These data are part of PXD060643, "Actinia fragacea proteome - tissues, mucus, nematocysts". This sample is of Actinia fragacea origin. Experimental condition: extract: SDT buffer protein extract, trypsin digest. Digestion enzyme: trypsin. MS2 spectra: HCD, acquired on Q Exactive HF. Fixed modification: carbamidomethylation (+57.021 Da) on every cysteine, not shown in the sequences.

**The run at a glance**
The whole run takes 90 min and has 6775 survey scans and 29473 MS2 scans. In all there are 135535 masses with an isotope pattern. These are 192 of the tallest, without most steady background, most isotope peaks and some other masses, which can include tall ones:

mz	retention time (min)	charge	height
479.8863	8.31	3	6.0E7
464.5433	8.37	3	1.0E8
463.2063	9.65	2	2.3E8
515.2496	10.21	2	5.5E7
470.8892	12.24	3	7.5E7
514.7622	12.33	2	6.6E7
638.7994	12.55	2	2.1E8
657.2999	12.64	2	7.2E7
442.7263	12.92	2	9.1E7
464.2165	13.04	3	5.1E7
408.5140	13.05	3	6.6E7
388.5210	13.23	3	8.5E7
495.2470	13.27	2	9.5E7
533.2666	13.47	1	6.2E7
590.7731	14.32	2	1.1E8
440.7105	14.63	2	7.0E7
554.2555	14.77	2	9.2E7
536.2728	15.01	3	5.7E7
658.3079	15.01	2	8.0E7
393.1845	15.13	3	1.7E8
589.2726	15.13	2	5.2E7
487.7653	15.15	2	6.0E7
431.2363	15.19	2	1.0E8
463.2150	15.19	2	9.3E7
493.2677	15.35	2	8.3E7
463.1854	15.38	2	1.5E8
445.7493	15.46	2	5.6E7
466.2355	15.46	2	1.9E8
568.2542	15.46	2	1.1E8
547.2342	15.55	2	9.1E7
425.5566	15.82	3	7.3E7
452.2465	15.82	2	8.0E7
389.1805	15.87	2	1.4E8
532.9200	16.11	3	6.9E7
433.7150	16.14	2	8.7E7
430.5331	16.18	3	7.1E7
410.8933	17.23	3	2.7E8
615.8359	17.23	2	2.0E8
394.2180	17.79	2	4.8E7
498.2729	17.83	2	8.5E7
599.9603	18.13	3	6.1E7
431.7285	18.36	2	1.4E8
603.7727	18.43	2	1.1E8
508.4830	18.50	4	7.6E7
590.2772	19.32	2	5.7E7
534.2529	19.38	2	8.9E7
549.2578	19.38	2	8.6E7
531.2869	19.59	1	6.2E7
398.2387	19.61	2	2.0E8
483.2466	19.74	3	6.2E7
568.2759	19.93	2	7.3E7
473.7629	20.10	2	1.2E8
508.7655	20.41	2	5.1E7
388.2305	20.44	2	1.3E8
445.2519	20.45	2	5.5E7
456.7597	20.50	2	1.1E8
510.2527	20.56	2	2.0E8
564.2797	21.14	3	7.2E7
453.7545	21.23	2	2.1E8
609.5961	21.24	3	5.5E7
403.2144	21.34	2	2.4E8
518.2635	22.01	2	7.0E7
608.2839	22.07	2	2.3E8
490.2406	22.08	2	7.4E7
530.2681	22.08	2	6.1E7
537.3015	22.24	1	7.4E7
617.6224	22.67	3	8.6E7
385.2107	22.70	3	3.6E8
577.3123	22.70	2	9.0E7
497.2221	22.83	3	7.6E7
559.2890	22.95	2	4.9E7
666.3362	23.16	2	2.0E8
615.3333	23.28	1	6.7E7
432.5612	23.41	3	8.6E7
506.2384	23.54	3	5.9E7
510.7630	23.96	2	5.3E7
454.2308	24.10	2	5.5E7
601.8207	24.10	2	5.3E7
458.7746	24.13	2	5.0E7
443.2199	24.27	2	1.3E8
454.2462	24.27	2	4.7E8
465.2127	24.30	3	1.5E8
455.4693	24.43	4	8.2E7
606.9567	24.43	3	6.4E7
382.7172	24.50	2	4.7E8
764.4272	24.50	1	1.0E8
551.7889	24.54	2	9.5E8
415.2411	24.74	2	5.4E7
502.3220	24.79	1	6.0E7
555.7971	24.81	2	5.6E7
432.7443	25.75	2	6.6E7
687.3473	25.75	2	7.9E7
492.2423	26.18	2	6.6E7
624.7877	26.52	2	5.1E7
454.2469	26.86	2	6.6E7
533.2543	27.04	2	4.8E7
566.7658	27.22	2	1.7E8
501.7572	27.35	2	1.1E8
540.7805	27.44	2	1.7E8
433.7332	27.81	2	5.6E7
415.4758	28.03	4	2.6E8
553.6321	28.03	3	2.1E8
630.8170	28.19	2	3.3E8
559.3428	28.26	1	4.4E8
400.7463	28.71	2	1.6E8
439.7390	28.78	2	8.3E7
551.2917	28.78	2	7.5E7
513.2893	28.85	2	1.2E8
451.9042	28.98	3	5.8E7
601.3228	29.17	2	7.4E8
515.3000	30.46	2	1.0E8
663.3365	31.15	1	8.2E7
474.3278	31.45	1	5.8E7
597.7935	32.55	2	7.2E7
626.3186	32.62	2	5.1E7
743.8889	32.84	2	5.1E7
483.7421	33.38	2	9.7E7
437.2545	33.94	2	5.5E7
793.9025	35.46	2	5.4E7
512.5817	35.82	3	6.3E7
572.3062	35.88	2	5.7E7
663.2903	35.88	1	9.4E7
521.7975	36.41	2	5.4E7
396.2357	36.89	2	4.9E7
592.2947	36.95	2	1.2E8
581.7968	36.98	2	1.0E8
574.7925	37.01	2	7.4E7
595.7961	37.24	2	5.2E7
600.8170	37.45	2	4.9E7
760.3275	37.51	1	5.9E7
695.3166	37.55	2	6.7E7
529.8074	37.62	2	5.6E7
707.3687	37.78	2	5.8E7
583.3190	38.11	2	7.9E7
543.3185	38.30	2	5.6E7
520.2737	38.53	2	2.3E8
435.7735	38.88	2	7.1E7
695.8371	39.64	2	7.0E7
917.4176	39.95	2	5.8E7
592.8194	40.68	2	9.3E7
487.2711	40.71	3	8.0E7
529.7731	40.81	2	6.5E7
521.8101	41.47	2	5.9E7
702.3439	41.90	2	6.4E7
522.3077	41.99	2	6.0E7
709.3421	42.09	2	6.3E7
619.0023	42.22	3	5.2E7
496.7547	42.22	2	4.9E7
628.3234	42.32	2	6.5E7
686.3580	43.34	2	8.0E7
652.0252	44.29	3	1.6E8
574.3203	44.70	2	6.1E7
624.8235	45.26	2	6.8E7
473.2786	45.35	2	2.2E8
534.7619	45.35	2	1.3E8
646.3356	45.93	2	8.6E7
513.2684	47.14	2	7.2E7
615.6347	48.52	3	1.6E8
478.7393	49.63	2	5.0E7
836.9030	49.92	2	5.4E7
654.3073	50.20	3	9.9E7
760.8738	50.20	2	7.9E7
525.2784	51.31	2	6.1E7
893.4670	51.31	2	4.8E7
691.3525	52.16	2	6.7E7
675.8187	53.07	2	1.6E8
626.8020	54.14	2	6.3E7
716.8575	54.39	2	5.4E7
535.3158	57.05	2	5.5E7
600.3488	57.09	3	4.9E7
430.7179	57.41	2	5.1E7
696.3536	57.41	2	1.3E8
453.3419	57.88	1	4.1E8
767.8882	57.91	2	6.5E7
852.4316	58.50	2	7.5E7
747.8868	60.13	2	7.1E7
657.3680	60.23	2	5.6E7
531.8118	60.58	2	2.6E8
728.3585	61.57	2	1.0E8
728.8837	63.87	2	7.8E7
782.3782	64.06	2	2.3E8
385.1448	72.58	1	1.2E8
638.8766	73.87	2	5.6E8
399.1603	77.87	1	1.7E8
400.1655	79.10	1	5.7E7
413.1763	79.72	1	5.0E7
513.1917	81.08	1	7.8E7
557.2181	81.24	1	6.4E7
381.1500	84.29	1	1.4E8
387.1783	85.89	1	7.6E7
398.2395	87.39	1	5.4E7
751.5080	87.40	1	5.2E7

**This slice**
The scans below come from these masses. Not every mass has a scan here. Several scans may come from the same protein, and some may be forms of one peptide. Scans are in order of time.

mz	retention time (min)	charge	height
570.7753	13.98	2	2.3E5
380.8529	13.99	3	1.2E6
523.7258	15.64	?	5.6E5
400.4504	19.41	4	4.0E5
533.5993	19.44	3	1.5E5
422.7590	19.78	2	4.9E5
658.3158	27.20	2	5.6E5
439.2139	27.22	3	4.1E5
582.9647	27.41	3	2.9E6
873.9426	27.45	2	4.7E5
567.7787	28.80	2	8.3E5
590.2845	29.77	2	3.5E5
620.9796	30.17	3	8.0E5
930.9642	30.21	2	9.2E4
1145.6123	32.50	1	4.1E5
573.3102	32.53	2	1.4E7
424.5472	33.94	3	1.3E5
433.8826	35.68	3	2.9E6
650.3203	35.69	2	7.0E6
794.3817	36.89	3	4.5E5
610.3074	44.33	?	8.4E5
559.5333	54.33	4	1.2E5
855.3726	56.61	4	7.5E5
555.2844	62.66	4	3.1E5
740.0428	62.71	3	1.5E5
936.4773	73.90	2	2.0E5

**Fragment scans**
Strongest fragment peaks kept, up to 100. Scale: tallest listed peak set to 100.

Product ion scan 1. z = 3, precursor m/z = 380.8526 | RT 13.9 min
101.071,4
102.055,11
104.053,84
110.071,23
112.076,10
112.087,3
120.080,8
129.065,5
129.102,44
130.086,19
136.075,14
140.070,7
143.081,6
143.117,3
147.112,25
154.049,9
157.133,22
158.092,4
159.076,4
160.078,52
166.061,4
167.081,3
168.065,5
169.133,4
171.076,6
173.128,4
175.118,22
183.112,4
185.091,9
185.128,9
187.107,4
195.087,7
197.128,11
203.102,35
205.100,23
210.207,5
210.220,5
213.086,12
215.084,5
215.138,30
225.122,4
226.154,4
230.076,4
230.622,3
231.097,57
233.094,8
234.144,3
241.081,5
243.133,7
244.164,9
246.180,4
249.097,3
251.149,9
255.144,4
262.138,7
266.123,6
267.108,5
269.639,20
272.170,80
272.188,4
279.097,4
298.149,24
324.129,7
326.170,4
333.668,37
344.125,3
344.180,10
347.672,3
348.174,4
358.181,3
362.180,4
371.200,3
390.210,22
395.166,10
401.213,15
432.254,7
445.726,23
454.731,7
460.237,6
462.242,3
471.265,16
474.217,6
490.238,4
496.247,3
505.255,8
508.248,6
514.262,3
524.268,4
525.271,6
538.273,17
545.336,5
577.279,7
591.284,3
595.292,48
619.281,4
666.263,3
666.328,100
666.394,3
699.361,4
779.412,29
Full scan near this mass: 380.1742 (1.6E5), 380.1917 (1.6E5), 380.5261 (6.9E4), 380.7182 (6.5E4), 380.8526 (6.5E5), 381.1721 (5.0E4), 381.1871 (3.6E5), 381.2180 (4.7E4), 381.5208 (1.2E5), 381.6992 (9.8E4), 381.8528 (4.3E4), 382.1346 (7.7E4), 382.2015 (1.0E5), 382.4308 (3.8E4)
Candidates:
1. MTEIAGHEPR [0.99]
Fragment annotation: 101.071 int(AG-CO) | 102.055 immonium E | 104.053 immonium M | 110.071 immonium H | 112.087 immonium R-NH3 | 129.065 int(AG) | 157.133 int(IA-CO) | 158.092 y1-NH3 | 175.118 y1 | 185.128 int(IA) | 195.087 int(GH) | 203.102 int(TE-CO) | 205.100 a2 | 213.086 int(TE-H2O) | 215.084 b2-H2O | 215.138 int(EI-CO) | 225.122 int(EI-H2O) | 231.097 int(TE) | 233.094 b2 | 243.133 int(EI) | 249.097 int(HE-H2O) | 255.144 y2-NH3 | 266.123 int(AGH) | 267.108 int(HE) | 269.639 y4++ | 272.170 y2 | 298.149 y5++ | 324.129 int(GHE) | 326.170 int(TEI-H2O) | 333.668 y6++ | 344.125 b3-H2O | 344.180 int(TEI) | 390.210 y7++ | 395.166 int(AGHE) | 401.213 y3 | 445.726 y8-H2O++ | 454.731 y8++ | 496.247 y9-H2O++ | 505.255 y9++ | 538.273 y4 | 577.279 y5-H2O | 595.292 y5 | 666.328 y6 | 779.412 y7

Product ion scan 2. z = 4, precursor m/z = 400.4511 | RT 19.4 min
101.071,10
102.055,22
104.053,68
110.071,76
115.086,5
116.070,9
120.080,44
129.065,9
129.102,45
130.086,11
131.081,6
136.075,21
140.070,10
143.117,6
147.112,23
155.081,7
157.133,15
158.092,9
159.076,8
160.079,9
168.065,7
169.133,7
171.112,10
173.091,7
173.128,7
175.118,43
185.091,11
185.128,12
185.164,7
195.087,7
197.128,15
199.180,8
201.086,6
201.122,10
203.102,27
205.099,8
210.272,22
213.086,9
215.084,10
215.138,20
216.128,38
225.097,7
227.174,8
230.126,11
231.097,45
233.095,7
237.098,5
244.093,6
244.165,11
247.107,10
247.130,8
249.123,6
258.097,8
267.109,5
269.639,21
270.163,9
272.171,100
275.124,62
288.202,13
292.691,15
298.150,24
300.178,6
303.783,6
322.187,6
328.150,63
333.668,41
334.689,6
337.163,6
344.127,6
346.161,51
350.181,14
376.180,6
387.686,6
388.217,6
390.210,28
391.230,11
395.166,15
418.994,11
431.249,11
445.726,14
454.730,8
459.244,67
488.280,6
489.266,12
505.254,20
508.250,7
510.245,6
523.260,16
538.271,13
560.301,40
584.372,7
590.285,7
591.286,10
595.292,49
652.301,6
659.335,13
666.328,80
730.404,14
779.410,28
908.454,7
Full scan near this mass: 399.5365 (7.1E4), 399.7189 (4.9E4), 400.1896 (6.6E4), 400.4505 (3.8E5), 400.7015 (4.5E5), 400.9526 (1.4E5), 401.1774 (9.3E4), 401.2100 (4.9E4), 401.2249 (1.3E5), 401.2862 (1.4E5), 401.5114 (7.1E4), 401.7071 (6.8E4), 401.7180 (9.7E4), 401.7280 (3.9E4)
Against scan 1, the neutral mass is about 458.24 Da heavier. Shared peaks include that scan's y5, y5++, y6, y6++, y7, y7++, y8++ and y9++.
Candidates:
1. HHALMTEIAGHEPR [0.99]
Fragment annotation: 101.071 int(AG-CO) | 102.055 immonium E | 104.053 immonium M | 110.071 immonium H | 129.065 int(AG) | 157.133 int(AL-CO) | 158.092 y1-NH3 | 175.118 y1 | 185.128 int(AL) | 195.087 int(GH) | 203.102 int(TE-CO) | 205.099 int(MT-CO) | 213.086 int(TE-H2O) | 215.084 int(MT-H2O) | 230.126 b4++ | 231.097 int(TE) | 233.095 int(MT) | 247.130 a2 | 267.109 int(HE) | 269.639 y4++ | 272.171 y2 | 275.124 b2 | 298.150 y5++ | 322.187 int(HAL) | 328.150 b3-H2O | 333.668 y6++ | 337.163 b6-H2O++ | 346.161 b3 | 390.210 y7++ | 395.166 int(AGHE) | 431.249 a4 | 445.726 y8-H2O++ | 454.730 y8++ | 459.244 b4 | 505.254 y9++ | 538.271 y4 | 590.285 b5 | 595.292 y5 | 666.328 y6 | 779.410 y7 | 908.454 y8

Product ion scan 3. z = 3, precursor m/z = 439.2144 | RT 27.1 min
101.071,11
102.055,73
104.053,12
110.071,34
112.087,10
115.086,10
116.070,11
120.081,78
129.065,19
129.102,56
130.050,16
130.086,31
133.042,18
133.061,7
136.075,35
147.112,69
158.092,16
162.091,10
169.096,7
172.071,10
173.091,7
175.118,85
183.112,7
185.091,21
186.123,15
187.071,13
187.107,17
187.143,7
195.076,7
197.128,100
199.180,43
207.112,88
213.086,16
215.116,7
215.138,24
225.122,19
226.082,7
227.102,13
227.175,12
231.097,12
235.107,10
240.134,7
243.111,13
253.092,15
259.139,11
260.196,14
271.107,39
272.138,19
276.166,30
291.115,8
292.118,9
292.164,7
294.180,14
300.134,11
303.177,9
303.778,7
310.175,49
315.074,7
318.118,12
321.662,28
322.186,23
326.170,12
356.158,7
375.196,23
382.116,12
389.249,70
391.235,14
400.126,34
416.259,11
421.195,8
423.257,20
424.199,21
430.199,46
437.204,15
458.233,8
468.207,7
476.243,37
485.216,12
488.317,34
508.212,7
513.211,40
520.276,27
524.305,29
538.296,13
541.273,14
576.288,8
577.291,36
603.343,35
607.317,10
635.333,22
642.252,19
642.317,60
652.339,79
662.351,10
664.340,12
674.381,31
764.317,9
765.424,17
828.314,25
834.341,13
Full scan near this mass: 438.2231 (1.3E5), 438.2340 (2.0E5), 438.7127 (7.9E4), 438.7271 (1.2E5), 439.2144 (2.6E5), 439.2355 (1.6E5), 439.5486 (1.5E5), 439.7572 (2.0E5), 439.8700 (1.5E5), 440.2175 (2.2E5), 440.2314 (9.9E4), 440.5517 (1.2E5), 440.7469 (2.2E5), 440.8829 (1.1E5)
Candidates:
1. HDM(ox)LEADVITR [0.99]
Fragment annotation: 102.055 immonium E | 104.053 immonium M | 110.071 immonium H | 112.087 immonium R-NH3 | 158.092 y1-NH3 | 175.118 y1 | 186.123 y3-H2O++ | 253.092 b2 | 259.139 y2-NH3 | 276.166 y2 | 382.116 b3-H2O | 389.249 y3 | 400.126 b3 | 485.216 a4 | 488.317 y4 | 513.211 b4 | 603.343 y5 | 642.252 b5 | 674.381 y6 | 764.317 b7-CH4SO | 828.314 b7

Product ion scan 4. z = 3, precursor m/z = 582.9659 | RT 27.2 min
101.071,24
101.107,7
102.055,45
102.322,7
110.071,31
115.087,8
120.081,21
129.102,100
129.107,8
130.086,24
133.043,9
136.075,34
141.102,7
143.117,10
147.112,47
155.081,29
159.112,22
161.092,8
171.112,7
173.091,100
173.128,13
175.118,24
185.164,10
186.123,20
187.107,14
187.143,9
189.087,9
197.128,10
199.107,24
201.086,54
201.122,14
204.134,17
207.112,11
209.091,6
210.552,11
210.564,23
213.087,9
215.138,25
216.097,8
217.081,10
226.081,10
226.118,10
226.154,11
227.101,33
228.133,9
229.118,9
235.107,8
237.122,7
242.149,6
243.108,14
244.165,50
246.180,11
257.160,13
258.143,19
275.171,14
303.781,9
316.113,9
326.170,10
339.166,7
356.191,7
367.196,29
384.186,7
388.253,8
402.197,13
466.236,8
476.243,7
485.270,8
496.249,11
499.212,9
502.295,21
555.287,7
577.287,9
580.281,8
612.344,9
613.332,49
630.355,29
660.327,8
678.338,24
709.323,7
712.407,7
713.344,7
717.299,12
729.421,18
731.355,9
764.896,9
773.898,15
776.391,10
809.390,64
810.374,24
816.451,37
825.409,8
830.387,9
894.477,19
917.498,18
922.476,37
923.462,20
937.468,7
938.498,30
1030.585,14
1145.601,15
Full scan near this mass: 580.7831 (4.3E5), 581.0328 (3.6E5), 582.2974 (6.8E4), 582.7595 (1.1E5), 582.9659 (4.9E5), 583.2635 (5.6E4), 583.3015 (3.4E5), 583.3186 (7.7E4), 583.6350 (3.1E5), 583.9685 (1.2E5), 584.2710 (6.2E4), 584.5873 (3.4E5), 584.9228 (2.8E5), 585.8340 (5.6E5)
Candidates:
1. AEDTGKDLTSVQNLQK [0.99]
Fragment annotation: 101.071 immonium Q | 101.107 immonium K | 102.055 immonium E | 129.102 y1-H2O | 130.086 y1-NH3 | 147.112 y1 | 173.091 a2 | 201.086 b2 | 257.160 y2-H2O | 258.143 y2-NH3 | 275.171 y2 | 316.113 b3 | 356.191 int(QNL) | 388.253 y3 | 402.197 int(DTGK) | 485.270 y4-NH3 | 502.295 y4 | 577.287 precursor-NH3+++ | 613.332 y5-NH3 | 630.355 y5 | 717.299 b7 | 729.421 y6 | 764.896 y14-H2O++ | 773.898 y14++ | 816.451 y7 | 830.387 b8 | 917.498 y8 | 1030.585 y9 | 1145.601 y10

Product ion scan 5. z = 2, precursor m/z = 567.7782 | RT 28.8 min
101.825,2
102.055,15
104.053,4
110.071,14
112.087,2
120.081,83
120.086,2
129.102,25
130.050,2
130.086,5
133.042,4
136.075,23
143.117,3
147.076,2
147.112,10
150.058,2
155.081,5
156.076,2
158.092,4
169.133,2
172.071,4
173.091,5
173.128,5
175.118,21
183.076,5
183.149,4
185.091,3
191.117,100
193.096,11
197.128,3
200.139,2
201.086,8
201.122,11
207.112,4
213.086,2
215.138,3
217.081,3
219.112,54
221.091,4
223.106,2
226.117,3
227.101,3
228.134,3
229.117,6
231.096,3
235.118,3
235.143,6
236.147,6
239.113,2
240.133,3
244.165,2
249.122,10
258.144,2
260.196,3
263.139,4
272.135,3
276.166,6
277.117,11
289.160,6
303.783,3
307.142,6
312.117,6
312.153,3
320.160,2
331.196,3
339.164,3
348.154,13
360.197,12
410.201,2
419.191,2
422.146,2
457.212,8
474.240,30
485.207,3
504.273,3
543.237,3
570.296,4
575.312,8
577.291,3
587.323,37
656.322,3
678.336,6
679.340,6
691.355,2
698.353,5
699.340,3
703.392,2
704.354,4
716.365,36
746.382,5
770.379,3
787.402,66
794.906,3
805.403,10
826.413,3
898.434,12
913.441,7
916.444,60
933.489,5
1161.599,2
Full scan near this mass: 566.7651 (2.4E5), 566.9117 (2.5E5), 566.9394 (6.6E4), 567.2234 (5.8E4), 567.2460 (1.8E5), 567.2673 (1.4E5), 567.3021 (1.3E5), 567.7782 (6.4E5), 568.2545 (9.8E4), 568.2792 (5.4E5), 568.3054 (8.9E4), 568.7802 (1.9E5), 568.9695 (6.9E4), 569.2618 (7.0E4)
Candidates:
1. AFEAELNANR [0.99]
Fragment annotation: 102.055 immonium E | 112.087 immonium R-NH3 | 120.081 immonium F | 158.092 y1-NH3 | 173.091 int(EA-CO) | 175.118 y1 | 183.076 int(EA-H2O) | 191.117 a2 | 200.139 int(LN-CO) | 201.086 int(EA) | 219.112 b2 | 228.134 int(LN) | 249.122 int(FE-CO) | 272.135 y2-NH3 | 277.117 int(FE) | 289.160 y2 | 320.160 a3 | 348.154 b3 | 360.197 y3 | 419.191 b4 | 457.212 y4-NH3 | 474.240 y4 | 570.296 y5-NH3 | 587.323 y5 | 698.353 y6-H2O | 699.340 y6-NH3 | 716.365 y6 | 770.379 y7-NH3 | 787.402 y7 | 898.434 y8-H2O | 916.444 y8

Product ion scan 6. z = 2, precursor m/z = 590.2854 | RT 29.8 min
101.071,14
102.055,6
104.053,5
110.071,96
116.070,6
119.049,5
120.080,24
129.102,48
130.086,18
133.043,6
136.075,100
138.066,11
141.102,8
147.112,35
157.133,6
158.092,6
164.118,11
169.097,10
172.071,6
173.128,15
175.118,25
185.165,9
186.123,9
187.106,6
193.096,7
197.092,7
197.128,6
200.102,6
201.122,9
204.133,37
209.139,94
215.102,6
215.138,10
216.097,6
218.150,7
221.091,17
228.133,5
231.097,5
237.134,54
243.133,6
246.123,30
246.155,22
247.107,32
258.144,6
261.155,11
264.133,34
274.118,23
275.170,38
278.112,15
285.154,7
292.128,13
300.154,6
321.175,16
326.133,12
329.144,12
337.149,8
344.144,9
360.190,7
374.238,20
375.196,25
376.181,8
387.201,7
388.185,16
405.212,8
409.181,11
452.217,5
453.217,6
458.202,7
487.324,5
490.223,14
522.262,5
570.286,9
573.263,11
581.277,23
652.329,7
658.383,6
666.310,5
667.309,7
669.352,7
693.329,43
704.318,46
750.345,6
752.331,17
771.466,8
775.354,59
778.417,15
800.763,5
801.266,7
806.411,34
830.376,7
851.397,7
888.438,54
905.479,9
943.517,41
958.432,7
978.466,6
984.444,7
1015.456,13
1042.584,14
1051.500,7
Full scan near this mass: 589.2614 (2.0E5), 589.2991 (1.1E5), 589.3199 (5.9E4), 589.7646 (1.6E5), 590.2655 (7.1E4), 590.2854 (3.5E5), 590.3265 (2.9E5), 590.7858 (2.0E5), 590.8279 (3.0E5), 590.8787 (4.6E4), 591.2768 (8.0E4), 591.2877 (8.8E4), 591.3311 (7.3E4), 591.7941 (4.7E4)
Candidates:
1. QYLADVDEAR [0.99]
Fragment annotation: 101.071 a1 | 102.055 immonium E | 136.075 immonium Y | 158.092 y1-NH3 | 175.118 y1 | 246.155 y2 | 264.133 a2 | 274.118 b2-H2O | 292.128 b2 | 300.154 int(LAD) | 326.133 int(VDE-H2O) | 344.144 int(VDE) | 375.196 y3 | 387.201 b3-H2O | 388.185 y7++ | 405.212 b3 | 490.223 y4 | 573.263 b5-H2O | 581.277 precursor-H2O++ | 704.318 y6 | 775.354 y7 | 888.438 y8 | 1051.500 y9

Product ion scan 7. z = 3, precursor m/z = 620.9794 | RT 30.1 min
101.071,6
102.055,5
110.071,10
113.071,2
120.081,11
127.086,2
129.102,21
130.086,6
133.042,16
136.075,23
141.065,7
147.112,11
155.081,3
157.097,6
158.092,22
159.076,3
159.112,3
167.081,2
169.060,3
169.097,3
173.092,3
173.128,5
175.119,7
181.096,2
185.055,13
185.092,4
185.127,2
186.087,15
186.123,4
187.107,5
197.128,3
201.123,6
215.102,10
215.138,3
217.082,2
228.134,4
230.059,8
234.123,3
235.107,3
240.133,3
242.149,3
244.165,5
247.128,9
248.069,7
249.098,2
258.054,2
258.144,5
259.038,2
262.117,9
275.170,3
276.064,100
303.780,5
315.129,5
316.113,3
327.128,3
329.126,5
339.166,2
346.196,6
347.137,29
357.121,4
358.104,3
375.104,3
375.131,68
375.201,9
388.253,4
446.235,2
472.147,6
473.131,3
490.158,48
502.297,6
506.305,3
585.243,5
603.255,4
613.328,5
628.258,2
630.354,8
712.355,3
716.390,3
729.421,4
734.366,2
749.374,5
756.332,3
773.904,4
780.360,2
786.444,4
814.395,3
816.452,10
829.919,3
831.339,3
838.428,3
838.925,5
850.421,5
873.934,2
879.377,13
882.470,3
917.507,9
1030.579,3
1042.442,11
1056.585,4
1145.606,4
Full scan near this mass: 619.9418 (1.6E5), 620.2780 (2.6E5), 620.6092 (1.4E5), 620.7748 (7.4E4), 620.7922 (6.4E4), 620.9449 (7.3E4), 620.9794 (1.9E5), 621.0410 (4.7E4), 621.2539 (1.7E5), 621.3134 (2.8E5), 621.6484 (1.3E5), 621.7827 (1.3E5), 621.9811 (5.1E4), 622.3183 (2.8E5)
Relative to scan 4, the neutral mass is about 114.04 Da heavier. Shared peaks include that scan's y4, y5, y6, y7, y8, y9, y10 and y14++. Moved by the same mass: scan 4's b2 to 315.129 (b3 here), b7 to 831.339 (b8 here).
Candidates:
1. NAEDTGKDLTSVQNLQK [0.99]
Fragment annotation: 101.071 immonium Q | 102.055 immonium E | 129.102 y1-H2O | 130.086 y1-NH3 | 147.112 y1 | 158.092 a2 | 169.060 b2-NH3 | 186.087 b2 | 258.144 y2-NH3 | 275.170 y2 | 315.129 b3 | 388.253 y3 | 502.297 y4 | 613.328 y5-NH3 | 630.354 y5 | 716.390 y13++ | 729.421 y6 | 773.904 y14++ | 816.452 y7 | 829.919 y15-NH3++ | 831.339 b8 | 838.428 y15++ | 838.925 y15++ 13C | 873.934 y16++ | 917.507 y8 | 1030.579 y9 | 1145.606 y10

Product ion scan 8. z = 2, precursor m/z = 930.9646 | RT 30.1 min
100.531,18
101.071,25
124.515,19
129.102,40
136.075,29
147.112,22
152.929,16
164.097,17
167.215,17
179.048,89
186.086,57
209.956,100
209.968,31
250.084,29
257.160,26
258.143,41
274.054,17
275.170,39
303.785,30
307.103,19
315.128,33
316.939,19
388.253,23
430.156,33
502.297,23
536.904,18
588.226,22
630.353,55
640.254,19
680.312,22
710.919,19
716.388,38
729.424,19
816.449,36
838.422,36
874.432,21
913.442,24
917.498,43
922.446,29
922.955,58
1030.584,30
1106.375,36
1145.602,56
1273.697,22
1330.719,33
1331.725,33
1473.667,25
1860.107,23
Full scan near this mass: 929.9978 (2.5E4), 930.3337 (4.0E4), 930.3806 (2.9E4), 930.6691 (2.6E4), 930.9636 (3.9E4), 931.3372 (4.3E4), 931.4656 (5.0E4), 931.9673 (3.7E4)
The same neutral mass as scan 7, in a different charge state and at about the same time. Recurring here: scan 7's y5, y6, y7, y8, y9, y10, y13++ and y15++.
Candidates:
1. NAEDTGKDLTSVQNLQK [0.99]
Fragment annotation: 101.071 immonium Q | 129.102 y1-H2O | 147.112 y1 | 186.086 b2 | 257.160 y2-H2O | 258.143 y2-NH3 | 275.170 y2 | 315.128 b3 | 388.253 y3 | 430.156 b4 | 502.297 y4 | 588.226 b6 | 630.353 y5 | 680.312 b13++ | 716.388 y13++ | 729.424 y6 | 816.449 y7 | 838.422 y15++ | 917.498 y8 | 922.446 precursor-NH3++ | 922.955 precursor-NH3++ 13C | 1030.584 y9 | 1145.602 y10 | 1273.697 y11 | 1330.719 y12 | 1331.725 y12 13C | 1473.667 b14

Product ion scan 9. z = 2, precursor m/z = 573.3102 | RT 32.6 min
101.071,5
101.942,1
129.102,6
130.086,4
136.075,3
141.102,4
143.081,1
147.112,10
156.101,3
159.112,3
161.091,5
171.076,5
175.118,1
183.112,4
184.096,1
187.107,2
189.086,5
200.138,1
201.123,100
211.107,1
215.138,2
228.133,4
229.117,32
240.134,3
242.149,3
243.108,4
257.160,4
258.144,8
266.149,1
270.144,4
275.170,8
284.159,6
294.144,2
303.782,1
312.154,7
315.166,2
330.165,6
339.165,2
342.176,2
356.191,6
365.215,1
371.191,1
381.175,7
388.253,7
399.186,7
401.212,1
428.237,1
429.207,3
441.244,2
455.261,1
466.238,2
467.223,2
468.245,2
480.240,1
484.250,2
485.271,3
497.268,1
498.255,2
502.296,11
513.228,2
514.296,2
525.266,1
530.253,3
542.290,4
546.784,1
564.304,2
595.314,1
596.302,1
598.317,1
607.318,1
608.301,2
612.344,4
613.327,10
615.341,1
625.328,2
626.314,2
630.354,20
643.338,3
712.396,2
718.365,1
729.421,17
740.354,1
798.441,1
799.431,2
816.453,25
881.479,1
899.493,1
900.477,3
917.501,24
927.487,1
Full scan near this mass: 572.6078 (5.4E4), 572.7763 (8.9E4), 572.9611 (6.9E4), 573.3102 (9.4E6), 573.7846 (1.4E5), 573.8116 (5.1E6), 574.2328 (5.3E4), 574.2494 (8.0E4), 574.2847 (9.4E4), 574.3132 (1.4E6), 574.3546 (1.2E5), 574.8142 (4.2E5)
Compared with scan 4, the neutral mass is about 601.27 Da lighter. Shared peaks include that scan's y1, y2, y3, y4, y5, y6, y7 and y8. Moved by the same mass: scan 4's b8 to 229.117 (b2 here).
Candidates:
1. DLTSVQNLQK [0.99]
Fragment annotation: 101.071 immonium Q | 129.102 y1-H2O | 130.086 y1-NH3 | 147.112 y1 | 159.112 int(SV-CO) | 161.091 int(TS-CO) | 171.076 int(TS-H2O) | 187.107 int(SV) | 189.086 int(TS) | 200.138 int(VQ-CO) | 201.123 a2 | 211.107 b2-H2O | 215.138 int(LT) | 228.133 int(VQ) | 229.117 b2 | 242.149 int(LQ) | 243.108 int(QN) | 257.160 y2-H2O | 258.144 y2-NH3 | 275.170 y2 | 312.154 b3-H2O | 315.166 int(SVQ) | 330.165 b3 | 342.176 int(VQN) | 356.191 int(QNL) | 365.215 y6++ | 388.253 y3 | 399.186 b4-H2O | 429.207 int(SVQN) | 455.261 int(VQNL) | 484.250 int(QNLQ) | 485.271 y4-NH3 | 498.255 b5-H2O | 502.296 y4 | 564.304 precursor-H2O++ | 613.327 y5-NH3 | 626.314 b6-H2O | 630.354 y5 | 712.396 y6-NH3 | 729.421 y6 | 740.354 b7-H2O | 798.441 y7-H2O | 799.431 y7-NH3 | 816.453 y7 | 899.493 y8-H2O | 900.477 y8-NH3 | 917.501 y8

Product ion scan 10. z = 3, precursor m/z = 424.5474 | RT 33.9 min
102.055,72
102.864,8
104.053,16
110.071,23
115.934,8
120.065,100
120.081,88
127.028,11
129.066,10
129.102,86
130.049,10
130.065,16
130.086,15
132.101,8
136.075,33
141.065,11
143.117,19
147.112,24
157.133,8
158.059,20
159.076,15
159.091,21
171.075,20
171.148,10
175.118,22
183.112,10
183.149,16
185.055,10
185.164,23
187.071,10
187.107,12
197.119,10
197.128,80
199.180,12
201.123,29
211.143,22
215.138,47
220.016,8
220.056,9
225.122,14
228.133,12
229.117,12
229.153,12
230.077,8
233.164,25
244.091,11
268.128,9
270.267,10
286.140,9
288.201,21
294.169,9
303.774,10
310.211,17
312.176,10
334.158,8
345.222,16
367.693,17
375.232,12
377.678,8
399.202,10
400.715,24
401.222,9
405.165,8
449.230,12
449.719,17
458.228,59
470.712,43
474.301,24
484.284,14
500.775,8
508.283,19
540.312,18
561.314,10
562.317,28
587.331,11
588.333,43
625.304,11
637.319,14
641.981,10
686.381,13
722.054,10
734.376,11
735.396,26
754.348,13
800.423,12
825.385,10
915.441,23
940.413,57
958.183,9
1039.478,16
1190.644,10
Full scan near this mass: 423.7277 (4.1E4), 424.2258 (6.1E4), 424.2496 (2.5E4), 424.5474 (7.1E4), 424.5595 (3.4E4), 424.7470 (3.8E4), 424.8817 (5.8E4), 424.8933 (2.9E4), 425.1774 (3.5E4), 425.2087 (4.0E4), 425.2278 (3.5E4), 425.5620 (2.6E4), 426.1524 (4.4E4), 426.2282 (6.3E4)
Candidates:
1. KHDMLEADVIT [0.99]
Fragment annotation: 102.055 y1-H2O | 104.053 immonium M | 110.071 immonium H | 120.065 y1 | 215.138 y2-H2O | 377.678 b6++ | 470.712 b8++ | 625.304 b5 | 754.348 b6 | 825.385 b7 | 940.413 b8 | 1039.478 b9

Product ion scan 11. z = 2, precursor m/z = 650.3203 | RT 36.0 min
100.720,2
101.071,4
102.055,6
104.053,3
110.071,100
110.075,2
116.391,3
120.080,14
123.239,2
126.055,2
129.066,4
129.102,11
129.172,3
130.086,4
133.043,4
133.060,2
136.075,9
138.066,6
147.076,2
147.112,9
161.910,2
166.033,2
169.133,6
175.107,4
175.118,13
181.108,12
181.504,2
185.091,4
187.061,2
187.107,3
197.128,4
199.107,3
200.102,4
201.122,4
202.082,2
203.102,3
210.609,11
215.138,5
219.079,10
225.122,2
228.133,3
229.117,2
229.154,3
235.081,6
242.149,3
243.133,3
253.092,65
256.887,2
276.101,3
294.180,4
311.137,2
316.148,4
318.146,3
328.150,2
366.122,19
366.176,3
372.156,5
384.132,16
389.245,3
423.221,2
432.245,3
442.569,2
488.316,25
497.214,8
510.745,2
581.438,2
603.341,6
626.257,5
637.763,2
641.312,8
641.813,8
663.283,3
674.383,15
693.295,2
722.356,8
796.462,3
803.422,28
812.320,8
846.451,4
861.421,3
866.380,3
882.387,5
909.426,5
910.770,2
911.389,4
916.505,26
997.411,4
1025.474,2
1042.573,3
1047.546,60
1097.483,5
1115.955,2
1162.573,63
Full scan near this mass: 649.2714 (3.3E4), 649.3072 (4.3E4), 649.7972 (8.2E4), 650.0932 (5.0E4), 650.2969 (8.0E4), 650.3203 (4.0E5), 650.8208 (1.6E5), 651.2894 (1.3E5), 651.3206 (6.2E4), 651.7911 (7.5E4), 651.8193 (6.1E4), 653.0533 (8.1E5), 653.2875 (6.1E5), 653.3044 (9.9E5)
Relative to scan 3, this peptide measures about 16.00 Da lighter. Shared peaks include that scan's b2, y1, y3, y4, y5 and y6. Shifted by that mass: scan 3's b3 to 384.132, b4 to 497.214, b5 to 626.257, b7 to 812.320.
Candidates:
1. HDMLEADVITR [0.99]
Fragment annotation: 102.055 immonium E | 104.053 immonium M | 110.071 immonium H | 175.118 y1 | 197.128 int(IT-H2O) | 215.138 int(IT) | 225.122 int(LE-H2O) | 235.081 b2-H2O | 243.133 int(LE) | 253.092 b2 | 366.122 b3-H2O | 384.132 b3 | 389.245 y3 | 488.316 y4 | 497.214 b4 | 603.341 y5 | 626.257 b5 | 641.312 precursor-H2O++ | 641.813 precursor-H2O++ 13C | 674.383 y6 | 803.422 y7 | 812.320 b7 | 911.389 b8 | 916.505 y8 | 1047.546 y9 | 1162.573 y10

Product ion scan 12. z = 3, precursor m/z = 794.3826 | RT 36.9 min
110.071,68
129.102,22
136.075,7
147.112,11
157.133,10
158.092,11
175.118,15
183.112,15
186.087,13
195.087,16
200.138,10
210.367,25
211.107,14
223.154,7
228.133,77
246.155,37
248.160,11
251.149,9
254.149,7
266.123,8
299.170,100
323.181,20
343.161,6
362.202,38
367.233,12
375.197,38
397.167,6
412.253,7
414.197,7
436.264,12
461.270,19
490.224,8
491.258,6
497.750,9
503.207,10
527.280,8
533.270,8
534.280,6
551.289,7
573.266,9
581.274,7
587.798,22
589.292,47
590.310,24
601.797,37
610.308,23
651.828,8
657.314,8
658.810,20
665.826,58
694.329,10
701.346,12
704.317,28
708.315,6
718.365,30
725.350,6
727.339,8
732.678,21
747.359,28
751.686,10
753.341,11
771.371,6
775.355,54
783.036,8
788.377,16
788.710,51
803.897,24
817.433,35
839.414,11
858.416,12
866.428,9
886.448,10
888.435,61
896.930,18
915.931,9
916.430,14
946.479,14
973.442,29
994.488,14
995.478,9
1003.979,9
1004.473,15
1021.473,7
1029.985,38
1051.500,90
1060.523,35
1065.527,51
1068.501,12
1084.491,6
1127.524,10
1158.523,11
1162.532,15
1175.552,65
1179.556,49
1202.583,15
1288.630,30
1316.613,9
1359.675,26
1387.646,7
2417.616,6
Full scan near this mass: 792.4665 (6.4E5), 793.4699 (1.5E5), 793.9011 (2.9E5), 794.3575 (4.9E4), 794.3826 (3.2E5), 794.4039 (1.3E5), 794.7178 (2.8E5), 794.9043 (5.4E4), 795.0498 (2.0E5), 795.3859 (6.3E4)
Against scan 6, the neutral mass is about 1201.57 Da heavier. Recurring here: scan 6's y1, y2, y3, y4, y6, y7, y8 and y9.
Candidates:
1. KGHLDDSLQAHQYLADVDEAR [0.99]
Fragment annotation: 110.071 immonium H | 136.075 immonium Y | 158.092 y1-NH3 | 175.118 y1 | 195.087 int(GH) | 223.154 int(HL-CO) | 246.155 y2 | 251.149 int(HL) | 266.123 int(HQ) | 323.181 b3 | 375.197 y3 | 436.264 b4 | 490.224 y4 | 497.750 b9++ | 533.270 b10++ | 551.289 b5 | 581.274 y10-H2O++ | 589.292 y5 | 601.797 b11++ | 657.314 b12-NH3++ | 658.810 y11++ | 665.826 b12++ | 694.329 y12++ | 704.317 y6 | 725.350 a7 | 732.678 y19+++ | 747.359 b13++ | 751.686 y20+++ | 753.341 b7 | 775.355 y7 | 788.377 precursor-H2O+++ | 788.710 precursor-NH3+++ | 803.897 b14++ | 839.414 b15++ | 858.416 y15++ | 866.428 b8 | 888.435 y8 | 896.930 b16++ | 915.931 y16++ | 916.430 y16++ 13C | 973.442 y17++ | 994.488 b9 | 1003.979 b18++ | 1004.473 b18++ 13C | 1021.473 y18-NH3++ | 1029.985 y18++ | 1051.500 y9 | 1065.527 b10 | 1068.501 b19++ | 1162.532 y10-NH3 | 1179.556 y10 | 1202.583 b11 | 1316.613 y11 | 1387.646 y12
Probably co-isolated: INALDNEVQEVNTK, charge 2, m/z 793.90; its peaks: 147.112 y1 | 228.133 b2 | 248.160 y2 | 299.170 b3 | 362.202 y3 | 412.253 b4 | 461.270 y4 | 527.280 b5 | 590.310 y5 | 718.365 y6 | 817.433 y7 | 946.479 y8 | 1060.523 y9 | 1175.552 y10 | 1288.630 y11 | 1359.675 y12

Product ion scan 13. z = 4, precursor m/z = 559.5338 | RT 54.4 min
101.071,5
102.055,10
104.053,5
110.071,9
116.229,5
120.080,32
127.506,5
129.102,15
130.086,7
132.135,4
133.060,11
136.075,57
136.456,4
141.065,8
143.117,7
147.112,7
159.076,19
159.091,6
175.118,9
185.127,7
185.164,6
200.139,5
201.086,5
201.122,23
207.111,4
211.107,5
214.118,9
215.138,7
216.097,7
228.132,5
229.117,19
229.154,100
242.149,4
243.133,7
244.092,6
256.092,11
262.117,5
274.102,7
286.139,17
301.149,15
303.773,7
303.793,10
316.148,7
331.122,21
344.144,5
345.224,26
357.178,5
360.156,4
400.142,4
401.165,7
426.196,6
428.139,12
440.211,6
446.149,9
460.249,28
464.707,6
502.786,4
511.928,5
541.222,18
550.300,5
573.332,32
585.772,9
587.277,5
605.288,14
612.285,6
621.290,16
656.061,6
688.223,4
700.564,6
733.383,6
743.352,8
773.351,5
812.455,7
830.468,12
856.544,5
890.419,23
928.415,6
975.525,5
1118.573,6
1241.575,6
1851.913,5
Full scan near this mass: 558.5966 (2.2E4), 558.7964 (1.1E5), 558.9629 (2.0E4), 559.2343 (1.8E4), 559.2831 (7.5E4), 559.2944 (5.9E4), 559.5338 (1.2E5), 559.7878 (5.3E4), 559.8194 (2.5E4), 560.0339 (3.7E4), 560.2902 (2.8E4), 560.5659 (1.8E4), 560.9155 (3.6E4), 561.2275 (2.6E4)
Candidates:
1. KHEAIM(ox)SDLEAYGTVIDGLR as its M+1 isotope [0.80]
2. KH(ox)EAIMSDLEAYGTVIDGLR as its M+1 isotope [0.05]
Fragment annotation under the best match: 102.055 immonium E | 104.053 immonium M | 110.071 immonium H | 136.075 immonium Y | 175.118 y1 | 286.139 int(IDG) | 316.148 int(SDL) | 345.224 y3 | 460.249 y4 | 464.707 b8++ | 573.332 y5 | 585.772 b10++ | 612.285 b11-H2O++ | 621.290 b11++ | 773.351 b14-NH3++ | 812.455 y8-H2O | 830.468 y8 | 928.415 b8 | 975.525 y9-H2O | 1241.575 b11

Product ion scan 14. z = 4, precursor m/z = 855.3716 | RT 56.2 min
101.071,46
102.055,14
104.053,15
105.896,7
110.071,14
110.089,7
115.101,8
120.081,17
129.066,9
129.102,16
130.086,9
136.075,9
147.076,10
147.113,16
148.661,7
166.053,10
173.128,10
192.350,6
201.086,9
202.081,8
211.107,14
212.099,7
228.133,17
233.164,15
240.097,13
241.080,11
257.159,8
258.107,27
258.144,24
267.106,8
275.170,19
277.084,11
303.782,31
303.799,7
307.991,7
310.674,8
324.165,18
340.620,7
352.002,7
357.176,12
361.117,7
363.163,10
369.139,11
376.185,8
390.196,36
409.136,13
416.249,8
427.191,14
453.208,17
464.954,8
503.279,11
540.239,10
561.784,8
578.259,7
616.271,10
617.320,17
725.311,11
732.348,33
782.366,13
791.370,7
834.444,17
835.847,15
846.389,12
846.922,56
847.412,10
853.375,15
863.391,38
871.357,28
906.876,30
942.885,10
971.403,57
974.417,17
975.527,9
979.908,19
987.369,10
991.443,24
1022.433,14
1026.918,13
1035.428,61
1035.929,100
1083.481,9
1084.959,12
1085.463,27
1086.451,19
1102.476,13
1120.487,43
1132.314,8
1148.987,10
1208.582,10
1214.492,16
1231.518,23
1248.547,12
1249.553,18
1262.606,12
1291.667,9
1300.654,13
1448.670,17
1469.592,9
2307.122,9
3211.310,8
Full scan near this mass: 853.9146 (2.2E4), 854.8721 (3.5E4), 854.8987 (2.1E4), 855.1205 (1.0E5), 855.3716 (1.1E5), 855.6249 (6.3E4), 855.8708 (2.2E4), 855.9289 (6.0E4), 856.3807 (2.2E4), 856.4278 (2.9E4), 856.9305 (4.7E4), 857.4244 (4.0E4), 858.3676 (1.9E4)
Candidates:
1. SVHESGQQM(ox)VDDGHYAADQVQEQMDNLDQK [0.80]
2. SVHESGQQMVDDGH(ox)YAADQVQEQMDNLDQK [0.10]
Fragment annotation under the best match: 101.071 immonium Q | 102.055 immonium E | 104.053 immonium M | 110.071 immonium H | 129.102 y1-H2O | 130.086 y1-NH3 | 136.075 immonium Y | 147.113 y1 | 257.159 y2-H2O | 258.107 int(AAD) | 258.144 y2-NH3 | 275.170 y2 | 324.165 b3 | 357.176 int(VQE) | 361.117 int(MDN) | 363.163 b7++ | 390.196 y3 | 427.191 b8++ | 453.208 b4 | 503.279 y4 | 540.239 b5 | 617.320 y5 | 725.311 b7 | 732.348 y6 | 853.375 b8 | 863.391 y7 | 974.417 y8-NH3 | 991.443 y8 | 1102.476 y9-H2O | 1120.487 y9 | 1214.492 b11 | 1231.518 y10-NH3 | 1248.547 y10 | 1249.553 y10 13C

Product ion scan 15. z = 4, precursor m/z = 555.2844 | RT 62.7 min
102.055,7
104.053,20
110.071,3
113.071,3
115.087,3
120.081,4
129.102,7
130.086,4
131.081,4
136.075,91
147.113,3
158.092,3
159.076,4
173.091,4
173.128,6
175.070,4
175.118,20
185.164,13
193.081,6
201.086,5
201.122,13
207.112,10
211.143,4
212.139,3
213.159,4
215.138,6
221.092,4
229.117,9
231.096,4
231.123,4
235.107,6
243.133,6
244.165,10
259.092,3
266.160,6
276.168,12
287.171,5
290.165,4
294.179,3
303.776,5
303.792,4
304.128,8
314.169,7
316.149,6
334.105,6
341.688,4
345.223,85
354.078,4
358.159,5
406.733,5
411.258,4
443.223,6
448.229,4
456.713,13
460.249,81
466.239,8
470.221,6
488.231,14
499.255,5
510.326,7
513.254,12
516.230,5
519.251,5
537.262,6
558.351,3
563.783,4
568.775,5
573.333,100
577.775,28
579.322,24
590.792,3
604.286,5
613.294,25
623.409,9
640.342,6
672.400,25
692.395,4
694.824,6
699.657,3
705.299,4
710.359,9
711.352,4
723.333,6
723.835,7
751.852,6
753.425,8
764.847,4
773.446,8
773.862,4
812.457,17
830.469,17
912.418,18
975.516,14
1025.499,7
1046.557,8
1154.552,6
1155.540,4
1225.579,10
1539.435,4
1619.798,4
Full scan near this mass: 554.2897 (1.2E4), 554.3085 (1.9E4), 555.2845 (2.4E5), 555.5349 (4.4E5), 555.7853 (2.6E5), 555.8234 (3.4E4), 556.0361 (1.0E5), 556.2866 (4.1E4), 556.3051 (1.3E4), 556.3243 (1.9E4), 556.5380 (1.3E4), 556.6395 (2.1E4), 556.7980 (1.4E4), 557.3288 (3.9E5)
Candidates:
1. KHEAIMSDLEAYGTVIDGLR [0.99]
Fragment annotation: 102.055 immonium E | 104.053 immonium M | 110.071 immonium H | 131.081 int(GT-CO) | 136.075 immonium Y | 158.092 y1-NH3 | 159.076 int(GT) | 173.091 int(EA-CO) | 173.128 int(TV-CO) | 175.118 y1 | 185.164 int(VI-CO) | 201.086 int(EA) | 201.122 int(TV) | 207.112 int(AY-CO) | 213.159 int(VI) | 215.138 int(LE-CO) | 221.092 int(YG) | 229.117 int(DL) | 235.107 int(AY) | 243.133 int(LE) | 266.160 b2 | 287.171 y5++ | 290.165 b5++ | 314.169 int(EAI) | 316.149 int(SDL) | 334.105 int(MSD) | 345.223 y3 | 358.159 int(DLE) | 406.733 y8-H2O++ | 443.223 y4-NH3 | 448.229 b4-H2O | 456.713 b8++ | 460.249 y4 | 466.239 b4 | 513.254 b9++ | 568.775 b10-H2O++ | 573.333 y5 | 577.775 b10++ | 579.322 b5 | 604.286 b11-H2O++ | 613.294 b11++ | 672.400 y6 | 694.824 b12++ | 710.359 b6 | 723.333 b13++ | 723.835 b13++ 13C | 764.847 b14-H2O++ | 773.446 y7 | 773.862 b14++ | 812.457 y8-H2O | 830.469 y8 | 912.418 b8 | 975.516 y9-H2O | 1025.499 b9 | 1046.557 y10-H2O | 1154.552 b10 | 1225.579 b11

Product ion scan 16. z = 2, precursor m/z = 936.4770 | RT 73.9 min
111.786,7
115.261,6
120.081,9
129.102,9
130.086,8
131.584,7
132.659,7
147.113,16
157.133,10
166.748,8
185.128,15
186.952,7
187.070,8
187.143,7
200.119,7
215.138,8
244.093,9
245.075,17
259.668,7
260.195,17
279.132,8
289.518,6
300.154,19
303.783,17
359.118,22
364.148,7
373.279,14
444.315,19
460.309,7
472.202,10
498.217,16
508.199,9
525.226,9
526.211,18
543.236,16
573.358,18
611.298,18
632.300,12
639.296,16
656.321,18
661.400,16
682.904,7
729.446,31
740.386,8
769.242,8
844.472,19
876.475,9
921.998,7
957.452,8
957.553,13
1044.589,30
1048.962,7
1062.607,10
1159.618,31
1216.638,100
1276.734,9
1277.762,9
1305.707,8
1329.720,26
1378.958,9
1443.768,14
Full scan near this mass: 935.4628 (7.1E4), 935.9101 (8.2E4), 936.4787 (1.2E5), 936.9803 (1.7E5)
Candidates:
1. LADENLGDSLDGVEALIK [0.99]
Fragment annotation: 129.102 y1-H2O | 130.086 y1-NH3 | 147.113 y1 | 157.133 a2 | 185.128 b2 | 187.070 int(AD) | 244.093 int(EN) | 245.075 int(DE) | 260.195 y2 | 300.154 b3 | 359.118 int(DEN) | 373.279 y3 | 444.315 y4 | 472.202 int(DENL) | 525.226 b5-H2O | 526.211 b5-NH3 | 543.236 b5 | 573.358 y5 | 639.296 b6-NH3 | 656.321 b6 | 729.446 y7 | 844.472 y8 | 957.553 y9 | 1044.589 y10 | 1159.618 y11 | 1216.638 y12 | 1329.720 y13 | 1443.768 y14

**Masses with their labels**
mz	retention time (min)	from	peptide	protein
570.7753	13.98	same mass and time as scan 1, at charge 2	MTEIAGHEPR	Spectrin alpha chain, non-erythrocytic 1-like (A0A6P8J9G7)
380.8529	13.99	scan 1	MTEIAGHEPR	Spectrin alpha chain, non-erythrocytic 1-like (A0A6P8J9G7)
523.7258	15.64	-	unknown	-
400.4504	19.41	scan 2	HHALMTEIAGHEPR	Spectrin alpha chain, non-erythrocytic 1-like (A0A6P8J9G7)
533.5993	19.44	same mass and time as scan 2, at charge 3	HHALMTEIAGHEPR	Spectrin alpha chain, non-erythrocytic 1-like (A0A6P8J9G7)
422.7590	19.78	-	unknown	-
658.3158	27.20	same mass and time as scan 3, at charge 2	HDM(ox)LEADVITR	Spectrin alpha chain, non-erythrocytic 1-like (A0A6P8J9G7)
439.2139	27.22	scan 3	HDM(ox)LEADVITR	Spectrin alpha chain, non-erythrocytic 1-like (A0A6P8J9G7)
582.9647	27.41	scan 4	AEDTGKDLTSVQNLQK	Spectrin alpha chain, non-erythrocytic 1-like (A0A6P8J9G7)
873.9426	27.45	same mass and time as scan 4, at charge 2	AEDTGKDLTSVQNLQK	Spectrin alpha chain, non-erythrocytic 1-like (A0A6P8J9G7)
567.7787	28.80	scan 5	AFEAELNANR	Spectrin alpha chain, non-erythrocytic 1-like (A0A6P8J9G7)
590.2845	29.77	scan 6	QYLADVDEAR	Spectrin alpha chain, non-erythrocytic 1-like (A0A6P8J9G7)
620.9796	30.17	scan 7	NAEDTGKDLTSVQNLQK	Spectrin alpha chain, non-erythrocytic 1-like (A0A6P8J9G7)
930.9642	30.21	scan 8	NAEDTGKDLTSVQNLQK	Spectrin alpha chain, non-erythrocytic 1-like (A0A6P8J9G7)
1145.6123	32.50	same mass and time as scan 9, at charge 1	DLTSVQNLQK	Spectrin alpha chain, non-erythrocytic 1-like (A0A6P8J9G7)
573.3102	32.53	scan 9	DLTSVQNLQK	Spectrin alpha chain, non-erythrocytic 1-like (A0A6P8J9G7)
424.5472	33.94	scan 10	KHDMLEADVIT	Spectrin alpha chain, non-erythrocytic 1-like (A0A6P8J9G7)
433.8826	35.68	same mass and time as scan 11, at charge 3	HDMLEADVITR	Spectrin alpha chain, non-erythrocytic 1-like (A0A6P8J9G7)
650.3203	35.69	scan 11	HDMLEADVITR	Spectrin alpha chain, non-erythrocytic 1-like (A0A6P8J9G7)
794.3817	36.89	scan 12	KGHLDDSLQAHQYLADVDEAR	Spectrin alpha chain, non-erythrocytic 1-like (A0A6P8J9G7)
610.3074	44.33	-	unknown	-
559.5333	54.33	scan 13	KHEAIM(ox)SDLEAYGTVIDGLR as its M+1 isotope (site uncertain)	Spectrin alpha chain, non-erythrocytic 1-like (A0A6P8J9G7)
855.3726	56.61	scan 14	SVHESGQQM(ox)VDDGHYAADQVQEQMDNLDQK (site uncertain)	Spectrin alpha chain, non-erythrocytic 1-like (A0A6P8J9G7)
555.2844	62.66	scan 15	KHEAIMSDLEAYGTVIDGLR	Spectrin alpha chain, non-erythrocytic 1-like (A0A6P8J9G7)
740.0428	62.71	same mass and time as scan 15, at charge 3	KHEAIMSDLEAYGTVIDGLR	Spectrin alpha chain, non-erythrocytic 1-like (A0A6P8J9G7)
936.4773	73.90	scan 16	LADENLGDSLDGVEALIK	Spectrin alpha chain, non-erythrocytic 1-like (A0A6P8J9G7)

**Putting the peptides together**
- Scans 1, 2, 3, 4, 5, 6, 7, 8, 9, 10, 11, 12, 13, 14, 15 and 16: 13 peptides of Spectrin alpha chain, non-erythrocytic 1-like (LOC116308157, A0A6P8J9G7, Actinia tenebrosa). These scans cover residues 493-510, 619-628, 705-733, 829-842, 845-874, 886-906 and 934-953 of its 2414 residues.